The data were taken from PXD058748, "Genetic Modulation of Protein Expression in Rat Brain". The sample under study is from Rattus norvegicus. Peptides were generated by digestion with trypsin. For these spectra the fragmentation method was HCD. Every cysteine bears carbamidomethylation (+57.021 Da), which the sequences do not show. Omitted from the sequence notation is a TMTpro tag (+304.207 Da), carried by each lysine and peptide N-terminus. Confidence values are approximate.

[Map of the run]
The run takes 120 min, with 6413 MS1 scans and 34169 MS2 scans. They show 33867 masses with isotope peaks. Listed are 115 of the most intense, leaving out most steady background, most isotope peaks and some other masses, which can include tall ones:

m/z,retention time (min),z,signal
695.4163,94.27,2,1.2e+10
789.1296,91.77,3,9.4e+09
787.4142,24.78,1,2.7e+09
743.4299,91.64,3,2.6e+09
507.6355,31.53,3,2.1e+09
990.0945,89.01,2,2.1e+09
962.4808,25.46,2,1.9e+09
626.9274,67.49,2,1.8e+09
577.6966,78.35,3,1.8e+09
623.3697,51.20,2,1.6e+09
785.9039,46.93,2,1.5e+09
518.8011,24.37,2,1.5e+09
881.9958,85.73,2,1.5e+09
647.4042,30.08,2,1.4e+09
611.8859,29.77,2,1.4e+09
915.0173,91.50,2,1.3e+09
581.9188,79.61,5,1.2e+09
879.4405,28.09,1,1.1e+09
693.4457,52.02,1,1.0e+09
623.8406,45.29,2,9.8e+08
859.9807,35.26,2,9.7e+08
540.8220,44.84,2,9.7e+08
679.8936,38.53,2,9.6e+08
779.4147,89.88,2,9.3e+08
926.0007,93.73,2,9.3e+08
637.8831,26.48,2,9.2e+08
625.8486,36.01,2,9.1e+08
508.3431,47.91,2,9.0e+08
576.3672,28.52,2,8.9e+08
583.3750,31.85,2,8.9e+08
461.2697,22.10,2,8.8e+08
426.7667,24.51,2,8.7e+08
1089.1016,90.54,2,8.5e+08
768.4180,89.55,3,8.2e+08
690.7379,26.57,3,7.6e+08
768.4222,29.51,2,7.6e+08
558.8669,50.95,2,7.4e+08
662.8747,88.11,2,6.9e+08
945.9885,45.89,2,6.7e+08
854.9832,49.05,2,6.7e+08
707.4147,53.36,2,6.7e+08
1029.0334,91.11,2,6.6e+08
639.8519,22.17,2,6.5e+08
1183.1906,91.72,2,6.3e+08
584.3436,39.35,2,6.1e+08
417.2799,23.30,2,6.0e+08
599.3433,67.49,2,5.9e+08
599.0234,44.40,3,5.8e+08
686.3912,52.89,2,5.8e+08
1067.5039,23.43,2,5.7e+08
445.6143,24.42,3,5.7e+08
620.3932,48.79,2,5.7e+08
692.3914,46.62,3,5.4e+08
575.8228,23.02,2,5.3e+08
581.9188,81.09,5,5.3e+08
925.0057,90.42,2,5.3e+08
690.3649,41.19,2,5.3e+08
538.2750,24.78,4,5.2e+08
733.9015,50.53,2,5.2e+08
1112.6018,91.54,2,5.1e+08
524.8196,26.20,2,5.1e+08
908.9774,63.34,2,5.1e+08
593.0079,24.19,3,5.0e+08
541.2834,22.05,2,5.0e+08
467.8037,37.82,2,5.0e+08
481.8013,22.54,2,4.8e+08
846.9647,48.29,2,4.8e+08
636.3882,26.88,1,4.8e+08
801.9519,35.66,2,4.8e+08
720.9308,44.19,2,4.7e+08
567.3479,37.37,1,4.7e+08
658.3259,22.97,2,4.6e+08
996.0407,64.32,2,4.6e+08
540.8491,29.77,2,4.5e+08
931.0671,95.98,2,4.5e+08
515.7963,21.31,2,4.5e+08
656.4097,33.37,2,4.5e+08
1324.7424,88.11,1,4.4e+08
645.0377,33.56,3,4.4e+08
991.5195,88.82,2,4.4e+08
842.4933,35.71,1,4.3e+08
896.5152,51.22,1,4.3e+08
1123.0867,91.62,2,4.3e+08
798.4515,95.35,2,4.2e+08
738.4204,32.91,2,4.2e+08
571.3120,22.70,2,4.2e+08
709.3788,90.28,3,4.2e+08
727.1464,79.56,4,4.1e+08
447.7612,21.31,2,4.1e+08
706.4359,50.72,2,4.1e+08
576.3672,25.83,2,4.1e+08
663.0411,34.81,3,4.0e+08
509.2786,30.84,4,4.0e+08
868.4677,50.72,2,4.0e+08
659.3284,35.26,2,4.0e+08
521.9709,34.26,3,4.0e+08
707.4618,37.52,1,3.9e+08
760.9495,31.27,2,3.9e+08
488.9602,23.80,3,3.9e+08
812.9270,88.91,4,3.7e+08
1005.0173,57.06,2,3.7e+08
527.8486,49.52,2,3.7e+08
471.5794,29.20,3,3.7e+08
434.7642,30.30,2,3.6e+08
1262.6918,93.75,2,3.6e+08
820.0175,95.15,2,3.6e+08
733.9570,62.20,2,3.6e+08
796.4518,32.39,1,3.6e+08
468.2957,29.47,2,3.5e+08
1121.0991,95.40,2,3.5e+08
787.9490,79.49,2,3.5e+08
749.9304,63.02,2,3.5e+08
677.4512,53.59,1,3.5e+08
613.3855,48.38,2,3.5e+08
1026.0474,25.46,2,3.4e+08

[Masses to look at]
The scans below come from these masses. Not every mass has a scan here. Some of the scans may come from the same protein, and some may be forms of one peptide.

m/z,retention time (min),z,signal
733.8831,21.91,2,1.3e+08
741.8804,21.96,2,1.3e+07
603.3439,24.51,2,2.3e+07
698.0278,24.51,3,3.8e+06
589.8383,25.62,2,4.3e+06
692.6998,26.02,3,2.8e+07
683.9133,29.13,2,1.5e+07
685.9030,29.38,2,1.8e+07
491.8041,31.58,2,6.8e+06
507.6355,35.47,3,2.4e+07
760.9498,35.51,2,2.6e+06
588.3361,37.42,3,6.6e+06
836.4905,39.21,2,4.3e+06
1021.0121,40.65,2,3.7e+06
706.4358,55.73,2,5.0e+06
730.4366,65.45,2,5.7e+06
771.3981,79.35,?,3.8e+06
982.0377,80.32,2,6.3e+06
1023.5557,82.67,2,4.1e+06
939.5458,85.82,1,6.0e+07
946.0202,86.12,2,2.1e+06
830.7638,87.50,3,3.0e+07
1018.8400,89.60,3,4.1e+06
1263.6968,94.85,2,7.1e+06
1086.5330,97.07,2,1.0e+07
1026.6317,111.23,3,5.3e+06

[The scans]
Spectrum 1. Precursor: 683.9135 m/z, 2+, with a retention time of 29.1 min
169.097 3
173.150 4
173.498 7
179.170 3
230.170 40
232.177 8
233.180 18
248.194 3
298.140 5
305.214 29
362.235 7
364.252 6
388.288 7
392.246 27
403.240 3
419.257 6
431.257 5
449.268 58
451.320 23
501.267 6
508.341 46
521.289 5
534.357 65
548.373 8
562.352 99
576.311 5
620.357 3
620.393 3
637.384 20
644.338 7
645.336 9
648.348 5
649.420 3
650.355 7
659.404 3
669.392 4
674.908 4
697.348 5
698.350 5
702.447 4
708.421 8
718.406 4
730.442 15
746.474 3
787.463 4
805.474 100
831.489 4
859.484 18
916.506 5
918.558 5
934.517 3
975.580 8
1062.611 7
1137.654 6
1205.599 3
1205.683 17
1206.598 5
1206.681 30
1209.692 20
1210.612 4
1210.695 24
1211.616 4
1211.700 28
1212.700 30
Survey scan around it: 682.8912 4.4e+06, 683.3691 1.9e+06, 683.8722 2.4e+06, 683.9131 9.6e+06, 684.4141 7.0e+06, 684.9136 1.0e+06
Peak annotations:
mz,ion
451.320,y1
508.341,y2
637.384,y3
708.421,y4
805.474,y5
403.240,y5++
918.558,y6
975.580,y7
392.246,b1
449.268,b2
562.352,b3
659.404,b4
730.442,b5
859.484,b6
916.506,b7
620.357,y3-NH3
787.463,y5-H2O
431.257,b2-H2O
364.252,a1
534.357,a3
702.447,a5
831.489,a6
674.908,p-H2O++
169.097,internal PA
298.140,internal PAE
305.214,tag ion
Putative peptide: SGLPAEGK
Assignment confidence: very high, 99%
Protein: Bcl2-like 13 (Bcl2l13, A0A8I6ABQ2)

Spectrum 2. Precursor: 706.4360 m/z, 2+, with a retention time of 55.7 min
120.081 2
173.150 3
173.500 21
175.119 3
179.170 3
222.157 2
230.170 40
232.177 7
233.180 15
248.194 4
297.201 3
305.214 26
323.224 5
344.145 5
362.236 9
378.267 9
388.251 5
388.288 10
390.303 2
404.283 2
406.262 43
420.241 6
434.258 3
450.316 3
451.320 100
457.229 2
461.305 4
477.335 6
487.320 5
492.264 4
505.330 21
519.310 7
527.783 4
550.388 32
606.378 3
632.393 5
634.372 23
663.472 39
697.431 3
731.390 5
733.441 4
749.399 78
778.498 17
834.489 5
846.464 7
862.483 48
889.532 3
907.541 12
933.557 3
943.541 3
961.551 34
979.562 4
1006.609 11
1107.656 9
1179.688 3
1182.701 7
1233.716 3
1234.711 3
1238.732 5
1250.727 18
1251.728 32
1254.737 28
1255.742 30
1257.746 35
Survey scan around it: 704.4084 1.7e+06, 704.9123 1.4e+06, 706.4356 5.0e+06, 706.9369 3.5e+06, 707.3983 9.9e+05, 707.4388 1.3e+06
Peak annotations:
mz,ion
451.320,y1
550.388,y2
663.472,y3
778.498,y4
907.541,y5
1006.609,y6
406.262,b1
505.330,b2
634.372,b3
749.399,b4
862.483,b5
961.551,b6
889.532,y5-H2O
487.320,b2-H2O
731.390,b4-H2O
943.541,b6-H2O
378.267,a1
477.335,a2
606.378,a3
834.489,a5
933.557,a6
697.431,p-H2O++
344.145,internal VED
457.229,internal VEDL
305.214,tag ion
Putative peptide: TVEDLVK
Assignment confidence: very high, 99%
Protein: Spectrin repeat containing nuclear envelope protein 1 (Syne1, A0ABK0LEP2)

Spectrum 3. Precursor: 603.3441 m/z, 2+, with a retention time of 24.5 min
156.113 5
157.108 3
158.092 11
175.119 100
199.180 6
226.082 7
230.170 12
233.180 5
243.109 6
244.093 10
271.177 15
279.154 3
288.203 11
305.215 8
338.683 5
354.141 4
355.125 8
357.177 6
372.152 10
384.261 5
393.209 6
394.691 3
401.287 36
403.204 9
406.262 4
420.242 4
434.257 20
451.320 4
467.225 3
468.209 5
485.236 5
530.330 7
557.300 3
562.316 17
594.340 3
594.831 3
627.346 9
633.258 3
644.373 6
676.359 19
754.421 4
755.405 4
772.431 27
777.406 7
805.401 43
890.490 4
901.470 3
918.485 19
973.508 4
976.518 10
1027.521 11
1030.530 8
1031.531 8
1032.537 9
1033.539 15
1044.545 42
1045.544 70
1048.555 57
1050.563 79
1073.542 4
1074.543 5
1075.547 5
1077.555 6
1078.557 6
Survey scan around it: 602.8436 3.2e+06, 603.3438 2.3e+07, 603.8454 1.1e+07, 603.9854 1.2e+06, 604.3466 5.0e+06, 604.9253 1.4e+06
Peak annotations:
mz,ion
175.119,y1
288.203,y2
401.287,y3
530.330,y4
644.373,y5
772.431,y6
434.257,b1
562.316,b2
676.359,b3
805.401,b4
918.485,b5
157.108,y1-H2O
158.092,y1-NH3
271.177,y2-NH3
384.261,y3-NH3
627.346,y5-NH3
754.421,y6-H2O
755.405,y6-NH3
406.262,a1
777.406,a4
890.490,a5
594.340,p-H2O++
594.831,p-NH3++
226.082,internal NE-H2O
243.109,internal QN
244.093,internal NE
354.141,internal QNE-H2O
357.177,internal NEL
372.152,internal QNE
485.236,internal QNEL
305.215,tag ion
Putative peptide: EQNELIR
Assignment confidence: very high, 99%
Protein: RUN and FYVE domain-containing protein 1 (Rufy1, F1LR42)

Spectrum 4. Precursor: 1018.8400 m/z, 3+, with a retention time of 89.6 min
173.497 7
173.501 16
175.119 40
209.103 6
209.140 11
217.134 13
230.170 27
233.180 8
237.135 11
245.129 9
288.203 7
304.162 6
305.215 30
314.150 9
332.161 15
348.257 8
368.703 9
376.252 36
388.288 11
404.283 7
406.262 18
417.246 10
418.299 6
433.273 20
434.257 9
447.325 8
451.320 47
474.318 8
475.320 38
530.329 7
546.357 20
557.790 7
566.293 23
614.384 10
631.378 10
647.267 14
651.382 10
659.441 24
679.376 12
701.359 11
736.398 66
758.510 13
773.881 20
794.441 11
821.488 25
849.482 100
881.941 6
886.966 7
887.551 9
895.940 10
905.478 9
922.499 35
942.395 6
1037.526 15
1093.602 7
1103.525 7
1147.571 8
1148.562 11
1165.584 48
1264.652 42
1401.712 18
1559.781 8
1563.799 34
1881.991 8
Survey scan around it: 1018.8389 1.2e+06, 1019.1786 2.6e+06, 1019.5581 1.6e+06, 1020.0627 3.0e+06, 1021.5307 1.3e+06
Peak annotations:
mz,ion
175.119,y1
304.162,y2
417.246,y3
530.329,y4
631.378,y5
794.441,y6
922.499,y7
1037.526,y8
1165.584,y9
1264.652,y10
1401.712,y11
701.359,y11++
1559.781,y13
1103.525,y19++
406.262,b1
566.293,b2
679.376,b3
736.398,b4
849.482,b5
1093.602,b7
895.940,b14++
905.478,y7-NH3
1147.571,y9-H2O
1148.562,y9-NH3
651.382,a3
821.488,a5
209.103,internal AH
209.140,internal HV-CO
217.134,internal PF-CO
237.135,internal HV
245.129,internal PF
314.150,internal PFS-H2O
332.161,internal PFS
647.267,internal PFSAED
305.215,tag ion
Putative peptide: TCIGLPFSAEDSAHVQDQYTLLER
Assignment confidence: very high, 99%
Protein: Spermatogenesis-defective protein 39 homolog (Vipas39, Q5PQN6)

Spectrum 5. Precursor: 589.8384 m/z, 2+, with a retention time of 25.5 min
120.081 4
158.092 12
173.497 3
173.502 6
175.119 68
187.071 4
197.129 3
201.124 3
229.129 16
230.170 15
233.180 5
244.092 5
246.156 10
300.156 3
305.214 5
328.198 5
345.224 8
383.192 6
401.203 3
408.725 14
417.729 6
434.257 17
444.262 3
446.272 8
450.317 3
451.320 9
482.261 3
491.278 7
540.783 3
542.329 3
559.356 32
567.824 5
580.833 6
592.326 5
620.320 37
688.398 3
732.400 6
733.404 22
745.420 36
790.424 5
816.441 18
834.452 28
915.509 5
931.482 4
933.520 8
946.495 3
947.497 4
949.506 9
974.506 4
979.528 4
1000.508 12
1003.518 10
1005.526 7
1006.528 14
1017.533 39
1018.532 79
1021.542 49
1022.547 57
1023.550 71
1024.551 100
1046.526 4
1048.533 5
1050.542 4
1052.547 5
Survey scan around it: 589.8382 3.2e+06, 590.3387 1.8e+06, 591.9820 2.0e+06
Peak annotations:
mz,ion
175.119,y1
246.156,y2
345.224,y3
446.272,y4
559.356,y5
688.398,y6
745.420,y7
434.257,b1
491.278,b2
620.320,b3
733.404,b4
834.452,b5
933.520,b6
158.092,y1-NH3
229.129,y2-NH3
328.198,y3-NH3
542.329,y5-NH3
816.441,b5-H2O
915.509,b6-H2O
592.326,a3
580.833,p-H2O++
300.156,internal GEL
401.203,internal GELT
305.214,tag ion
Putative peptide: EGELTVAR
Assignment confidence: very high, 99%
Protein: Lamin B2 (Lmnb2, D3ZLC1)

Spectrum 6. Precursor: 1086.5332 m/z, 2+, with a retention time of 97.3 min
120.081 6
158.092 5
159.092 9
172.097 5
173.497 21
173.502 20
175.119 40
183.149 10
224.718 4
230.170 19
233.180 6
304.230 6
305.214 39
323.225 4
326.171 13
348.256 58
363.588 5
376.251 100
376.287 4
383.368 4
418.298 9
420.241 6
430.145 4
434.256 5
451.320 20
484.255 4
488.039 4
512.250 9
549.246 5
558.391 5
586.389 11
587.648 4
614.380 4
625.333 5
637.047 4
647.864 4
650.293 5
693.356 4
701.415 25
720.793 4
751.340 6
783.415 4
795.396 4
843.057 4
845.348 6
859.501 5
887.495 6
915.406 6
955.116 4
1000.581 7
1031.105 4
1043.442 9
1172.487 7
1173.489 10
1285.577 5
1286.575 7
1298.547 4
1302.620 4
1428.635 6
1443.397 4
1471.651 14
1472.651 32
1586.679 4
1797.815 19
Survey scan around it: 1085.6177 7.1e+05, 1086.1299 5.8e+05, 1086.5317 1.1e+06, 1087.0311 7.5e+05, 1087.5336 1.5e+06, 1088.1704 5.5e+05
Peak annotations:
mz,ion
175.119,y1
549.246,y5
650.293,y6
751.340,y7
1043.442,y9
1172.487,y10
1285.577,y11
1471.651,y12
1586.679,y13
376.251,b1
586.389,b3
701.415,b4
887.495,b5
1000.581,b6
158.092,y1-NH3
348.256,a1
558.391,a3
859.501,a5
326.171,internal PID
512.250,internal PIDW
625.333,internal PIDWI
159.092,W immonium
305.214,tag ion
1173.489,y10 13C
1286.575,y11 13C
Putative peptide: APIDWIEEYTTGMADR
Assignment confidence: very high, 99%
Protein: Alpha-1,3/1,6-mannosyltransferase ALG2 (Alg2, A6KJG8)

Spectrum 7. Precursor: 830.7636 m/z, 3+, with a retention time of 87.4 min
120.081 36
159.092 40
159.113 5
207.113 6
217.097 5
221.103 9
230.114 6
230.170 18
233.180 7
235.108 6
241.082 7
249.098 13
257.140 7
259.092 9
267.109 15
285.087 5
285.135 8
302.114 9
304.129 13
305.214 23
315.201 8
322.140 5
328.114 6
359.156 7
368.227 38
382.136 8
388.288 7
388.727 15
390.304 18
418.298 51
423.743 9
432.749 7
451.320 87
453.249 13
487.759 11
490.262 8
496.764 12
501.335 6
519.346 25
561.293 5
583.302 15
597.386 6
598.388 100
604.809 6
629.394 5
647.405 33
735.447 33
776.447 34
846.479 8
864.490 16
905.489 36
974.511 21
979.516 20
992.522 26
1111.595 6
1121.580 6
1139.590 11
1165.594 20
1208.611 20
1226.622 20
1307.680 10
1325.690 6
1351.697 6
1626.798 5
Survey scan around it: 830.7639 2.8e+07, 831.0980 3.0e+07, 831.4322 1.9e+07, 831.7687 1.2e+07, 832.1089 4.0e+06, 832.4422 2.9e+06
Peak annotations:
mz,ion
451.320,y1
598.388,y2
735.447,y3
368.227,y3++
864.490,y4
432.749,y4++
979.516,y5
490.262,y5++
1165.594,y6
583.302,y6++
1351.697,y8
418.298,b1
519.346,b2
647.405,b3
776.447,b4
905.489,b5
992.522,b6
1139.590,b7
1226.622,b8
1325.690,b9
1626.798,b11
846.479,y4-H2O
423.743,y4-H2O++
501.335,b2-H2O
629.394,b3-H2O
974.511,b6-H2O
1121.580,b7-H2O
1208.611,b8-H2O
1307.680,b9-H2O
390.304,a1
1111.595,a7
207.113,internal SF-CO
217.097,internal SF-H2O
230.114,internal TQ
235.108,internal SF
241.082,internal EE-H2O
249.098,internal EH-H2O
257.140,internal HF-CO
259.092,internal EE
267.109,internal EH
285.135,internal HF
302.114,internal WD
304.129,internal SFS-H2O
322.140,internal SFS
359.156,internal TQE
382.136,internal DEH
120.081,F immonium
159.092,W immonium
305.214,tag ion
Putative peptide: LTQEESFSVWDEHFK
Assignment confidence: very high, 99%
Protein: CLIP-associating protein 2 (Clasp2, Q99JD4)

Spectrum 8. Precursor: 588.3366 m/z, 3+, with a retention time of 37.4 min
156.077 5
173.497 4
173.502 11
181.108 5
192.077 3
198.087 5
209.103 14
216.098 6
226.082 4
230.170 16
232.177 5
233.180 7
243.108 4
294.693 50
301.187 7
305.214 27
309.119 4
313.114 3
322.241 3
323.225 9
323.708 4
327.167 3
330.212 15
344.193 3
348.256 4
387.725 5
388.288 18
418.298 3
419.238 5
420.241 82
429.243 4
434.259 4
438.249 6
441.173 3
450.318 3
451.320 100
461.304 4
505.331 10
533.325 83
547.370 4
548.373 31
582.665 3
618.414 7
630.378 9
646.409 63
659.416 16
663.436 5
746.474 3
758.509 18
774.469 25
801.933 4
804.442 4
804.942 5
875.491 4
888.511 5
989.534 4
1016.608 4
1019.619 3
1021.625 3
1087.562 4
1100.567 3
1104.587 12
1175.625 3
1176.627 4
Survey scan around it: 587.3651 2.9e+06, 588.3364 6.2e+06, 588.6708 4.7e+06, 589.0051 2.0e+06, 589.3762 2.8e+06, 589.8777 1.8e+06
Peak annotations:
mz,ion
451.320,y1
294.693,y2++
659.416,y3
330.212,y3++
387.725,y4++
875.491,y5
438.249,y5++
989.534,y6
420.241,b1
533.325,b2
646.409,b3
774.469,b4
888.511,b5
1104.587,b7
1175.625,b8
429.243,y5-H2O++
1100.567,y7-NH3
1087.562,b7-NH3
505.331,a2
618.414,a3
746.474,a4
582.665,p-NH3+++
181.108,internal AH-CO
198.087,internal NT-H2O
209.103,internal AH
216.098,internal NT
243.108,internal QN
305.214,tag ion
1176.627,b8 13C
Putative peptide: DLLQNTDAHK
Assignment confidence: very high, 99%
Protein: Spectrin repeat containing nuclear envelope protein 1 (Syne1, A0ABK0LEP2)

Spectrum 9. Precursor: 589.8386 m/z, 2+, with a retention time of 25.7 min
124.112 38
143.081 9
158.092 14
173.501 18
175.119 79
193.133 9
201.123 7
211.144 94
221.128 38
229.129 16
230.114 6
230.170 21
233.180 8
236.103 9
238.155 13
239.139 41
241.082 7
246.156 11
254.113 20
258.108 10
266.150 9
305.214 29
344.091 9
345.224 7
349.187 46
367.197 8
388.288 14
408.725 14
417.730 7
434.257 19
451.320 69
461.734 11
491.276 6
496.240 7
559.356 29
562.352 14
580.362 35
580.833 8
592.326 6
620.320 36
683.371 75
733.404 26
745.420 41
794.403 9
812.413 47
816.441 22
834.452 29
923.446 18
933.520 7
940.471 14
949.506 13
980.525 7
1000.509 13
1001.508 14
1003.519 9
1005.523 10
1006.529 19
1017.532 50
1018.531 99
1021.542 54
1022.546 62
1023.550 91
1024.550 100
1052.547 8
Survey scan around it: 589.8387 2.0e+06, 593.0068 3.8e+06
Same precursor as scan 5 and at about the same time. The peaks in common include that scan's b4, b5, b6, y1, y2, y3, y5 and y7.
Peak annotations:
mz,ion
175.119,y1
246.156,y2
345.224,y3
559.356,y5
745.420,y7
434.257,b1
491.276,b2
620.320,b3
733.404,b4
834.452,b5
933.520,b6
158.092,y1-NH3
229.129,y2-NH3
816.441,b5-H2O
592.326,a3
580.833,p-H2O++
305.214,tag ion
Putative peptide: EGELTVAR
Assignment confidence: very high, 99%
Protein: Lamin B2 (Lmnb2, D3ZLC1)

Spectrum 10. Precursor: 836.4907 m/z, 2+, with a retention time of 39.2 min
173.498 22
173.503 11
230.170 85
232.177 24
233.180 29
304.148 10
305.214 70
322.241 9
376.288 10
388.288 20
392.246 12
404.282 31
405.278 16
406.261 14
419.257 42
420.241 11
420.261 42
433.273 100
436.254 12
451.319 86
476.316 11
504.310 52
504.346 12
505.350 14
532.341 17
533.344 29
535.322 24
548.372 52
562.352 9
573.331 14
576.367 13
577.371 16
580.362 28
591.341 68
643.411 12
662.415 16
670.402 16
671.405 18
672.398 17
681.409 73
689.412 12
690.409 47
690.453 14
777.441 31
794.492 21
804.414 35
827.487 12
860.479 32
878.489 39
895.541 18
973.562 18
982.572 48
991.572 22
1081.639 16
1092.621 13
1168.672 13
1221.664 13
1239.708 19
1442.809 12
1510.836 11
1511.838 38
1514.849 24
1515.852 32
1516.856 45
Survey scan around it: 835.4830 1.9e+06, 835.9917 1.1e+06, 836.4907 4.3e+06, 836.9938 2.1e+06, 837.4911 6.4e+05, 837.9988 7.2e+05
Peak annotations:
mz,ion
451.319,y1
580.362,y2
681.409,y3
794.492,y4
895.541,y5
982.572,y6
1081.639,y7
1168.672,y8
1239.708,y9
433.273,b1
504.310,b2
591.341,b3
690.409,b4
777.441,b5
878.489,b6
991.572,b7
1092.621,b8
1221.664,b9
562.352,y2-H2O
573.331,b3-H2O
672.398,b4-H2O
860.479,b6-H2O
973.562,b7-H2O
405.278,a1
476.316,a2
662.415,a4
827.487,p-H2O++
305.214,tag ion
Putative peptide: QASVSTITEK
Assignment confidence: very high, 99%
Protein: Spectrin repeat containing nuclear envelope protein 1 (Syne1, A0ABK0LEP2)

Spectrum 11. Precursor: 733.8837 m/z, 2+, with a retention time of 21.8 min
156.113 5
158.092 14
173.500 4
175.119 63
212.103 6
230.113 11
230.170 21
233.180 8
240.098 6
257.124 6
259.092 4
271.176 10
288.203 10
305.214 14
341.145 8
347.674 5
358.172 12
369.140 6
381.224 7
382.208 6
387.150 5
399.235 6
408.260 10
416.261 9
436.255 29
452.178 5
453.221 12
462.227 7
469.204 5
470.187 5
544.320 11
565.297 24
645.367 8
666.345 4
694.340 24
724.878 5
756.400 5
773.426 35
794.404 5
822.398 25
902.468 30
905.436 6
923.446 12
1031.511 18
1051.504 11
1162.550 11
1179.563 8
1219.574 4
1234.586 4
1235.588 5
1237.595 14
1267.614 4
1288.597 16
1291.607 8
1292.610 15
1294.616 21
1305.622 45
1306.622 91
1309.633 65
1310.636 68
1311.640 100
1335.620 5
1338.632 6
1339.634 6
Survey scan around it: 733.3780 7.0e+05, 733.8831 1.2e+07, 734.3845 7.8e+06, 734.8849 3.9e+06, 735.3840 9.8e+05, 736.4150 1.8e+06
Peak annotations:
mz,ion
175.119,y1
288.203,y2
416.261,y3
544.320,y4
645.367,y5
773.426,y6
902.468,y7
1031.511,y8
436.255,b1
565.297,b2
694.340,b3
822.398,b4
923.446,b5
1051.504,b6
1179.563,b7
158.092,y1-NH3
271.176,y2-NH3
399.235,y3-NH3
756.400,y6-NH3
905.436,b5-H2O
408.260,a1
666.345,a3
794.404,a4
724.878,p-H2O++
358.172,internal QTQ
369.140,internal EEQ-H2O
387.150,internal EEQ
305.214,tag ion
Putative peptide: MEEQTQQIR
Assignment confidence: very high, 99%
Protein: Apolipoprotein E (Apoe, P02650)

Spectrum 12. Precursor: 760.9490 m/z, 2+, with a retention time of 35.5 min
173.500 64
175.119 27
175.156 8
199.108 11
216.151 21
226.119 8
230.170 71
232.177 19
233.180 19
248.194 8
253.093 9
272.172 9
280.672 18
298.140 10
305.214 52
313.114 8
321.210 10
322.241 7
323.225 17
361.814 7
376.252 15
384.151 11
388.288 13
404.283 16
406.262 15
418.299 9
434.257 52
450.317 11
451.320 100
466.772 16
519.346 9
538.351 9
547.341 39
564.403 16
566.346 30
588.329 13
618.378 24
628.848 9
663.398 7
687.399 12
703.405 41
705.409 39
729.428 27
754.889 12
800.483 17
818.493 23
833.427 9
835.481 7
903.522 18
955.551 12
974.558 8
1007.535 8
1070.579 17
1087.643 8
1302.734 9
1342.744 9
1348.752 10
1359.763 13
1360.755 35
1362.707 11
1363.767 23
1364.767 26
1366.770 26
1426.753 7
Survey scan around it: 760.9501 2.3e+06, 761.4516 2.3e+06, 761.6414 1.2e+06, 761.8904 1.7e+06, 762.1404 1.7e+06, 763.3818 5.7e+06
Peak annotations:
mz,ion
451.320,y1
566.346,y2
703.405,y3
903.522,y5
974.558,y6
1087.643,y7
434.257,b1
547.341,b2
618.378,b3
705.409,b4
818.493,b5
955.551,b6
1070.579,b7
687.399,b4-H2O
800.483,b5-H2O
406.262,a1
519.346,a2
305.214,tag ion
Putative peptide: ELASLHDK
Assignment confidence: very high, 99%
Protein: Syntaxin 16 (Stx16, D3Z9R7)

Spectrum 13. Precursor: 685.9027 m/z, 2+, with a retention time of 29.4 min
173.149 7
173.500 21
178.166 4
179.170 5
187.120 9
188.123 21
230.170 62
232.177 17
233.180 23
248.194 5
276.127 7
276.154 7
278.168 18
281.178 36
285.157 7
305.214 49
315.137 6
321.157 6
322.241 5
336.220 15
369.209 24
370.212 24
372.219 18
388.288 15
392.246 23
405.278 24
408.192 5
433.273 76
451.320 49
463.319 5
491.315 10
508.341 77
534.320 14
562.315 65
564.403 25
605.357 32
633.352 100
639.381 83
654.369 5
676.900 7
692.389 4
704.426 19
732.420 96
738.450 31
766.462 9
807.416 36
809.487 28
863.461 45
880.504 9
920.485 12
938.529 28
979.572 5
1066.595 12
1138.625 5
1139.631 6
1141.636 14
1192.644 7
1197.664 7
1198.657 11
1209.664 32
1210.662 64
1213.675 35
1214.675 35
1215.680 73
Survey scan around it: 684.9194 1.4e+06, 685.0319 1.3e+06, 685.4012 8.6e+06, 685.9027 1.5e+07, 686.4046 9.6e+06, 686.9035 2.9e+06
Peak annotations:
mz,ion
451.320,y1
508.341,y2
639.381,y3
738.450,y4
809.487,y5
938.529,y6
433.273,b1
562.315,b2
633.352,b3
732.420,b4
863.461,b5
920.485,b6
491.315,y2-NH3
405.278,a1
534.320,a2
605.357,a3
704.426,a4
676.900,p-H2O++
305.214,tag ion
Putative peptide: QEAVMGK
Assignment confidence: very high, 99%
Protein: TNF receptor-associated factor (Traf3, A0A0G2K7X2)

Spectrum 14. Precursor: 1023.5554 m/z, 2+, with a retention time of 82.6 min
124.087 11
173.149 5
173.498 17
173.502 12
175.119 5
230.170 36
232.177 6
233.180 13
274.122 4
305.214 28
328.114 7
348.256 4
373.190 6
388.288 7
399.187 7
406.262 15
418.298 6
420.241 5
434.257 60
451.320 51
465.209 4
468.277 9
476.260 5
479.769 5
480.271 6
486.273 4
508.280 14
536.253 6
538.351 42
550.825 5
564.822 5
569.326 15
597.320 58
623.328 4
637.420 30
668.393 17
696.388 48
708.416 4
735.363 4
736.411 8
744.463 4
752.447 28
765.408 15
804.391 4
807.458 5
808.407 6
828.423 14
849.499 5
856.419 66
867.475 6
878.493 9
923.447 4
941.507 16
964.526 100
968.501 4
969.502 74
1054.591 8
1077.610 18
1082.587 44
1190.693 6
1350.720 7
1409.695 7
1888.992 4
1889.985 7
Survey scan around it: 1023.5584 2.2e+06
Peak annotations:
mz,ion
451.320,y1
538.351,y2
637.420,y3
752.447,y4
867.475,y5
964.526,y6
1077.610,y7
1190.693,y8
1350.720,y9
434.257,b1
597.320,b2
696.388,b3
856.419,b4
969.502,b5
1082.587,b6
1409.695,b9
406.262,a1
569.326,a2
668.393,a3
828.423,a4
941.507,a5
1054.591,a6
274.122,internal CL
328.114,internal PDD
373.190,internal VCL
486.273,internal VCLL
536.253,internal YVCL
305.214,tag ion
Putative peptide: EYVCLLPDDVSK
Assignment confidence: very high, 99%
Protein: Spectrin repeat containing nuclear envelope protein 1 (Syne1, A0ABK0LEP2)

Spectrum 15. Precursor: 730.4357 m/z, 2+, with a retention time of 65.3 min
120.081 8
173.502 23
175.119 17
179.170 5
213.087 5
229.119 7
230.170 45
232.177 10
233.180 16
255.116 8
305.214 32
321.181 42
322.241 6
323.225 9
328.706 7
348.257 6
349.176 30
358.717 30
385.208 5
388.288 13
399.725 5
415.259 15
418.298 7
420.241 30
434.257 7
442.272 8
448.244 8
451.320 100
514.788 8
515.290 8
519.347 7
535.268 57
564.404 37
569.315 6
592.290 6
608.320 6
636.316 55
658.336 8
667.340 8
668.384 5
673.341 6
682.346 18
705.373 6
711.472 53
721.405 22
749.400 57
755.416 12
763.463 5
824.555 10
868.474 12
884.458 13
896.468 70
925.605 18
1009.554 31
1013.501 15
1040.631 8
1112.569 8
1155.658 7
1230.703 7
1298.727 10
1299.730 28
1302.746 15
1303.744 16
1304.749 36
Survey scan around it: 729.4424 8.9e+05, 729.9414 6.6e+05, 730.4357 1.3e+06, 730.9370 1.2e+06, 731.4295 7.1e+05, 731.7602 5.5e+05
Peak annotations:
mz,ion
451.320,y1
564.404,y2
711.472,y3
824.555,y4
925.605,y5
1040.631,y6
420.241,b1
535.268,b2
636.316,b3
749.400,b4
896.468,b5
1009.554,b6
608.320,a3
721.405,a4
868.474,a5
120.081,F immonium
305.214,tag ion
Putative peptide: DDTIFIK
Assignment confidence: high, 85%
Could also be: DDTLFLK [very low, 10%]
Protein: TNF receptor-associated factor (Traf3, A0A0G2K7X2)

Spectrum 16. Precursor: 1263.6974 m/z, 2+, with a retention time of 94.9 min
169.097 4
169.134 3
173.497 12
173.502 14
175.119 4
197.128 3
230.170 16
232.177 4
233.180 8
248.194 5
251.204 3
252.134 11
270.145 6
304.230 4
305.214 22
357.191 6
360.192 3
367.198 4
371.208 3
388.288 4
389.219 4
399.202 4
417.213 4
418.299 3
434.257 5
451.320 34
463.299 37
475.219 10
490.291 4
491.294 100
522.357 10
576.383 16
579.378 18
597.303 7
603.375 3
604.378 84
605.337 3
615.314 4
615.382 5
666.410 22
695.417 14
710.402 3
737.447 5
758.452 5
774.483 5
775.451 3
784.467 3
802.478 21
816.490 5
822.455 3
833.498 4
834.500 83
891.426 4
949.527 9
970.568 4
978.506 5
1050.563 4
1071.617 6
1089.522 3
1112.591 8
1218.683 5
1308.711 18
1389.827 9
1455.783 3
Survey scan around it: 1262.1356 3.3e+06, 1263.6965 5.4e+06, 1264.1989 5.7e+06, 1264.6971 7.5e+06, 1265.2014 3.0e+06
Peak annotations:
mz,ion
451.320,y1
522.357,y2
579.378,y3
666.410,y4
737.447,y5
834.500,y6
949.527,y7
1112.591,y8
1308.711,y10
1455.783,y11
491.294,b1
604.378,b2
802.478,b4
970.568,b6
1071.617,b7
1218.683,b8
816.490,y6-H2O
784.467,b4-H2O
463.299,a1
576.383,a2
774.483,a4
169.097,internal PA
169.134,internal PV-CO
197.128,internal PV
252.134,internal TPA-H2O
270.145,internal TPA
360.192,internal PVY
367.198,internal PTPA
417.213,internal PATF
475.219,internal PVYD
615.314,internal PTPATF
305.214,tag ion
Putative peptide: WLPTPATFPVYDPASGAK
Assignment confidence: very high, 99%
Protein: Succinate-semialdehyde dehydrogenase, mitochondrial (Aldh5a1, P51650)

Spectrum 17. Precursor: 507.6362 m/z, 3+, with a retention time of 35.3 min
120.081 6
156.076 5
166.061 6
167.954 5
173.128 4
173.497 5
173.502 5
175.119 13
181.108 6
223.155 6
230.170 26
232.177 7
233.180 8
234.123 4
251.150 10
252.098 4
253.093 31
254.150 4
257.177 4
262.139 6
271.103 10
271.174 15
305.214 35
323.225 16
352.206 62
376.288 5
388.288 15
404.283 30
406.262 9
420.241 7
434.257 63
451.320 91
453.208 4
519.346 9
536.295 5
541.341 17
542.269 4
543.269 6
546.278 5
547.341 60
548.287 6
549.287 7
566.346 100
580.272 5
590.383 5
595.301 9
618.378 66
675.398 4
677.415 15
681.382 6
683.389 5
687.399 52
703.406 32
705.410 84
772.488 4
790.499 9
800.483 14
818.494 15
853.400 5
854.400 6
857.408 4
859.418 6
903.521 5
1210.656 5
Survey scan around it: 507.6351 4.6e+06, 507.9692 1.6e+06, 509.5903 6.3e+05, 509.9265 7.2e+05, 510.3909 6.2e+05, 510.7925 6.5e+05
The same neutral mass as scan 12, in a different charge state and at about the same time. Recurring here: scan 12's b2, b3, b4, b5, y1, y2, y3 and y5.
Peak annotations:
mz,ion
451.320,y1
566.346,y2
703.406,y3
352.206,y3++
903.521,y5
434.257,b1
547.341,b2
618.378,b3
705.410,b4
818.494,b5
687.399,b4-H2O
800.483,b5-H2O
406.262,a1
519.346,a2
590.383,a3
677.415,a4
790.499,a5
223.155,internal LH-CO
251.150,internal LH
253.093,internal HD
453.208,internal SLHD
305.214,tag ion
Putative peptide: ELASLHDK
Assignment confidence: very high, 99%
Protein: Syntaxin 16 (Stx16, D3Z9R7)

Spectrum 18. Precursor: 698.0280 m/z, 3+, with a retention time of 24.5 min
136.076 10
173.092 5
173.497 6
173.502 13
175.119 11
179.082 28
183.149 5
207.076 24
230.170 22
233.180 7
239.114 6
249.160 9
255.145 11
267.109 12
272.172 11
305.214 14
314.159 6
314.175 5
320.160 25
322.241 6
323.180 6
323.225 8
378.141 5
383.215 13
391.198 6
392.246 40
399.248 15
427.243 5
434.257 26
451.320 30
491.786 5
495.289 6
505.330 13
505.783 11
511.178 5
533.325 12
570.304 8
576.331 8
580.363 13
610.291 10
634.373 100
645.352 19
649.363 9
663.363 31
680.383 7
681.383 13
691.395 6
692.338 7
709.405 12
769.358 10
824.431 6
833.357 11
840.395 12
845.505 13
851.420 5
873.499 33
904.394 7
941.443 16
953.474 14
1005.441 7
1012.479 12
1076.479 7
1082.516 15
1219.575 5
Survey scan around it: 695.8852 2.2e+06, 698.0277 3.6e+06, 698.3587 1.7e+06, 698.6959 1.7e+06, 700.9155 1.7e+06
Peak annotations:
mz,ion
451.320,y1
580.363,y2
709.405,y3
824.431,y4
953.474,y5
1082.516,y6
1219.575,y7
610.291,y7++
392.246,b1
576.331,b3
663.363,b4
873.499,b6
505.783,b7++
570.304,b8++
692.338,b10++
691.395,y3-H2O
645.352,b4-H2O
845.505,a6
511.178,internal HEED
305.214,tag ion
Putative peptide: SPSSPIHEEDEEK
Assignment confidence: very high, 99%
Protein: E3 ubiquitin-protein ligase MGRN1 (Mgrn1, Q5XIQ4)

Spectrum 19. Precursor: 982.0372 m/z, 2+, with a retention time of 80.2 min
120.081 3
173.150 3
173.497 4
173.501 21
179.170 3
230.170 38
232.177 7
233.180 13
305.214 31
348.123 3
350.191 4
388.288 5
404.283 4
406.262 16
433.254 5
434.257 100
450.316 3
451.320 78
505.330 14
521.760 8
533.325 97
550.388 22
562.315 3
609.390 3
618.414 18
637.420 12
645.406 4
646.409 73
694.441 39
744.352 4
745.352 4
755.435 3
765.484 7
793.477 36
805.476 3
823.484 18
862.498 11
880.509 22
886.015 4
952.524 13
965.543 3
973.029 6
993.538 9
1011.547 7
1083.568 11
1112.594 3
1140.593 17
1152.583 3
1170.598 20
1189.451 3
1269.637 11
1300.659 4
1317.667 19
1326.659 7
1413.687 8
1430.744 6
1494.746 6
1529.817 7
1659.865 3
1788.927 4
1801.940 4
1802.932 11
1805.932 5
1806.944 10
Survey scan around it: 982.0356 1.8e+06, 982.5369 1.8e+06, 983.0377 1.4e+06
Peak annotations:
mz,ion
451.320,y1
550.388,y2
637.420,y3
694.441,y4
823.484,y5
952.524,y6
1083.568,y7
1170.598,y8
1317.667,y9
1430.744,y10
1529.817,y11
434.257,b1
533.325,b2
646.409,b3
793.477,b4
880.509,b5
1011.547,b6
1140.593,b7
1269.637,b8
1326.659,b9
1413.687,b10
805.476,y5-H2O
1152.583,y8-H2O
862.498,b5-H2O
993.538,b6-H2O
1494.746,b11-H2O
406.262,a1
505.330,a2
618.414,a3
765.484,a4
1112.594,a7
973.029,p-H2O++
348.123,internal SME
120.081,F immonium
305.214,tag ion
Putative peptide: EVIFSMEEGSVK
Assignment confidence: very high, 99%
Protein: EMAP like 2 (Eml2, A0A8L2QPN8)

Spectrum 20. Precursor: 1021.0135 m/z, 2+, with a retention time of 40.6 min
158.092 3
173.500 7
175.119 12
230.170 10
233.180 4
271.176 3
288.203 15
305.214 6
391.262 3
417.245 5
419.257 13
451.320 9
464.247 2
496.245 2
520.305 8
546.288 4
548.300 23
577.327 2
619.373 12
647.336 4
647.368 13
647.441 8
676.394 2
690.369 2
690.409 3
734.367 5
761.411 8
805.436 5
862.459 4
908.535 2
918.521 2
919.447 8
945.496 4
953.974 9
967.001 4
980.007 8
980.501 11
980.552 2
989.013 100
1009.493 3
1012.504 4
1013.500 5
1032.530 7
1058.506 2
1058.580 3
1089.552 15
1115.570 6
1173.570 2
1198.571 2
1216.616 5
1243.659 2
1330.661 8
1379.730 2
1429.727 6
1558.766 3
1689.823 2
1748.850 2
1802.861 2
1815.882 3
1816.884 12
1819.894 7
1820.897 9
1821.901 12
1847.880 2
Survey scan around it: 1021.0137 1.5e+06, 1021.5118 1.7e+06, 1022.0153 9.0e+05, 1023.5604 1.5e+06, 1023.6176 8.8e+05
Peak annotations:
mz,ion
175.119,y1
288.203,y2
417.245,y3
546.288,y4
647.336,y5
734.367,y6
919.447,y8
1032.530,y9
419.257,b1
548.300,b2
647.368,b3
761.411,b4
862.459,b5
1009.493,b6
158.092,y1-NH3
271.176,y2-NH3
1115.570,y10-CH4SO
1216.616,y11-CH4SO
1330.661,y12-CH4SO
1429.727,y13-CH4SO
1558.766,y14-CH4SO
945.496,b6-CH4SO
1058.580,b7-CH4SO
1243.659,b9-CH4SO
1689.823,b13-CH4SO
391.262,a1
520.305,a2
619.373,a3
989.013,p-CH4SO++
1012.504,p-NH3++
305.214,tag ion
Putative peptide: NEVNTM[+15.9949]LGQSTEELR
Assignment confidence: very high, 99%
Protein: Apolipoprotein E (Apoe, P02650)

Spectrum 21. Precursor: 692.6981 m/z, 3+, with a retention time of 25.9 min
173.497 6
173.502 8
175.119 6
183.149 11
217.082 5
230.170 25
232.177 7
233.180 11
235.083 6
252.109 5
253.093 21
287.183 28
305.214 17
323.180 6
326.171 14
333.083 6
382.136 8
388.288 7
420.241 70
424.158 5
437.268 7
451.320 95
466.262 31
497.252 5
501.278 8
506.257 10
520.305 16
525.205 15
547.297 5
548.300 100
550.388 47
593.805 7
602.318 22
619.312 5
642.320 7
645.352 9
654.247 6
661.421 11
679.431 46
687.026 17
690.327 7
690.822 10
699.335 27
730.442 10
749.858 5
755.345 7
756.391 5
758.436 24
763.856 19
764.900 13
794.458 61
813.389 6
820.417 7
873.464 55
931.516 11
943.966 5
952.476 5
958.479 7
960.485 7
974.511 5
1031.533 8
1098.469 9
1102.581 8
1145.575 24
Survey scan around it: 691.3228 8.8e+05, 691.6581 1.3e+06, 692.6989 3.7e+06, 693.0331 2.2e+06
Peak annotations:
mz,ion
451.320,y1
550.388,y2
679.431,y3
794.458,y4
931.516,y5
466.262,y5++
1102.581,y7
602.318,y8++
764.900,y11++
420.241,b1
548.300,b2
645.352,b3
758.436,b4
873.464,b5
974.511,b6
1031.533,b7
1145.575,b8
699.335,b10++
763.856,b11++
813.389,b12++
661.421,y3-H2O
593.805,y8-NH3++
756.391,y11-NH3++
820.417,y12-NH3++
690.327,b10-H2O++
690.822,b10-NH3++
755.345,b11-NH3++
520.305,a2
730.442,a4
687.026,p-NH3+++
217.082,internal DT
252.109,internal NH
253.093,internal HD
326.171,internal PID
382.136,internal HDE
424.158,internal GNHD
305.214,tag ion
Putative peptide: DQPIDTGNHDEVK
Assignment confidence: very high, 99%
Protein: Spectrin repeat containing nuclear envelope protein 1 (Syne1, A0ABK0LEP2)

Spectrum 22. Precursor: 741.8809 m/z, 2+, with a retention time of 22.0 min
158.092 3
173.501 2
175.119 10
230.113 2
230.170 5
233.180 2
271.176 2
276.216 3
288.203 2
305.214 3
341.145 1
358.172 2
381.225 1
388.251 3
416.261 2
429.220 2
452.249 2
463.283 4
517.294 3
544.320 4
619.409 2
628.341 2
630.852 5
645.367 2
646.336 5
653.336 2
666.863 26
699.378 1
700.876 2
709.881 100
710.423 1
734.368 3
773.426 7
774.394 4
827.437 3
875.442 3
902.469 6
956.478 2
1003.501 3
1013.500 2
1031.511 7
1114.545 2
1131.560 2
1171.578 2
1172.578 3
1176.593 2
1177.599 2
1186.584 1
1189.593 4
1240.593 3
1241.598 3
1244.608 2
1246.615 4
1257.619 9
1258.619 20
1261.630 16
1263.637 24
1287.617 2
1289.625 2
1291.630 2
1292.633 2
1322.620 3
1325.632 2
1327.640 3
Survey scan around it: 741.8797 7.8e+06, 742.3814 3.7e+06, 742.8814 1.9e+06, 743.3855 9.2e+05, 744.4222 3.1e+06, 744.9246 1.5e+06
Compared with scan 11, the neutral mass is about 15.99 Da heavier. The peaks in common include that scan's y1, y2, y3, y4, y5, y6, y7 and y8. Moved by the same mass: scan 11's b1 to 452.249.
Peak annotations:
mz,ion
175.119,y1
288.203,y2
416.261,y3
544.320,y4
645.367,y5
773.426,y6
902.469,y7
1031.511,y8
452.249,b1
158.092,y1-NH3
271.176,y2-NH3
628.341,y5-NH3
1013.500,y8-H2O
517.294,b2-CH4SO
646.336,b3-CH4SO
774.394,b4-CH4SO
875.442,b5-CH4SO
1003.501,b6-CH4SO
1131.560,b7-CH4SO
709.881,p-CH4SO++
305.214,tag ion
Putative peptide: M[+15.9949]EEQTQQIR
Assignment confidence: high, 90%
Protein: Apolipoprotein E (Apoe, P02650)

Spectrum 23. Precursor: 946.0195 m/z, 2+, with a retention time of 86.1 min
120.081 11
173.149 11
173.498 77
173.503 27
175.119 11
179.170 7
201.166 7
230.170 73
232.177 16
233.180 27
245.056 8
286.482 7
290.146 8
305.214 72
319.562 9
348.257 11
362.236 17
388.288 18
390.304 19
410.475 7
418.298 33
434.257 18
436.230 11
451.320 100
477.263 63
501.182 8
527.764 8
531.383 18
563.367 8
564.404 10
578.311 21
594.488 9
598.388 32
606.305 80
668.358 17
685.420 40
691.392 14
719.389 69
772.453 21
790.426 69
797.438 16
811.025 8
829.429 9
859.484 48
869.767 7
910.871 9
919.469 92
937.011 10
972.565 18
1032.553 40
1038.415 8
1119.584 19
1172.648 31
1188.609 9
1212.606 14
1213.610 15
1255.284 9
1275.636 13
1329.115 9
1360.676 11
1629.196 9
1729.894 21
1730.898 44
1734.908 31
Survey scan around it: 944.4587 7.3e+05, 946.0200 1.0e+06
Peak annotations:
mz,ion
451.320,y1
598.388,y2
685.420,y3
772.453,y4
859.484,y5
972.565,y6
1172.648,y8
362.236,b1
477.263,b2
606.305,b3
719.389,b4
790.426,b5
919.469,b6
1032.553,b7
1119.584,b8
1188.609,b9-H2O
1275.636,b10-H2O
578.311,a3
691.392,a4
937.011,p-H2O++
120.081,F immonium
305.214,tag ion
Putative peptide: GDELAELSSSFK
Assignment confidence: very high, 99%
Protein: Spectrin repeat containing nuclear envelope protein 1 (Syne1, A0ABK0LEP2)

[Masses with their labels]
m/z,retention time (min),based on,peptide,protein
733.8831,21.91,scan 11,MEEQTQQIR,Apoe
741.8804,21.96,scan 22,M[+15.9949]EEQTQQIR,Apoe
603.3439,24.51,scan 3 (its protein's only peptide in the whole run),EQNELIR,Rufy1 (rests on one peptide)
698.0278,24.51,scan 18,SPSSPIHEEDEEK,Mgrn1
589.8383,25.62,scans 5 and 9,EGELTVAR,Lmnb2
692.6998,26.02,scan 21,DQPIDTGNHDEVK,Syne1
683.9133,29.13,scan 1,SGLPAEGK,Bcl2l13
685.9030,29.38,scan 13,QEAVMGK,Traf3
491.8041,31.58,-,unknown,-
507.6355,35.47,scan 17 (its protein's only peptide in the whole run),ELASLHDK,Stx16 (rests on one peptide)
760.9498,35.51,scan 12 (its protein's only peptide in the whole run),ELASLHDK,Stx16 (rests on one peptide)
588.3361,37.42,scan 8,DLLQNTDAHK,Syne1
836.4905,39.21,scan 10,QASVSTITEK,Syne1
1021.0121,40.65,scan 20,NEVNTM[+15.9949]LGQSTEELR,Apoe
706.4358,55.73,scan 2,TVEDLVK,Syne1
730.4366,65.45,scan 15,DDTIFIK,Traf3
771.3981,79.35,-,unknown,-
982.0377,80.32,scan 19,EVIFSMEEGSVK,Eml2
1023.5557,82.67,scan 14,EYVCLLPDDVSK,Syne1
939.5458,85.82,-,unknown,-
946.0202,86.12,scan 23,GDELAELSSSFK,Syne1
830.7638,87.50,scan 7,LTQEESFSVWDEHFK,Clasp2
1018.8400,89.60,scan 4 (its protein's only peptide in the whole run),TCIGLPFSAEDSAHVQDQYTLLER,Vipas39 (rests on one peptide)
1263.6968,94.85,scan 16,WLPTPATFPVYDPASGAK,Aldh5a1
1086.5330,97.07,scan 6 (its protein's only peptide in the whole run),APIDWIEEYTTGMADR,Alg2 (rests on one peptide)
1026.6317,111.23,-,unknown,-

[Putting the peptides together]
- Scans 2, 8, 10, 14, 21 and 23: 6 peptides of Spectrin repeat containing nuclear envelope protein 1 (Syne1, A0ABK0LEP2). These scans cover residues 441-450, 1142-1154, 1194-1205, 2822-2828, 4174-4183 and 4468-4479 of its 8820 residues.
- Scans 11, 20 and 22: 2 peptides of Apolipoprotein E (Apoe, P02650). These scans cover residues 130-144 and 253-261 of its 312 residues.
- Scans 13 and 15: 2 peptides of TNF receptor-associated factor (Traf3, A0A0G2K7X2). These scans cover residues 472-478 and 593-599 of its 610 residues.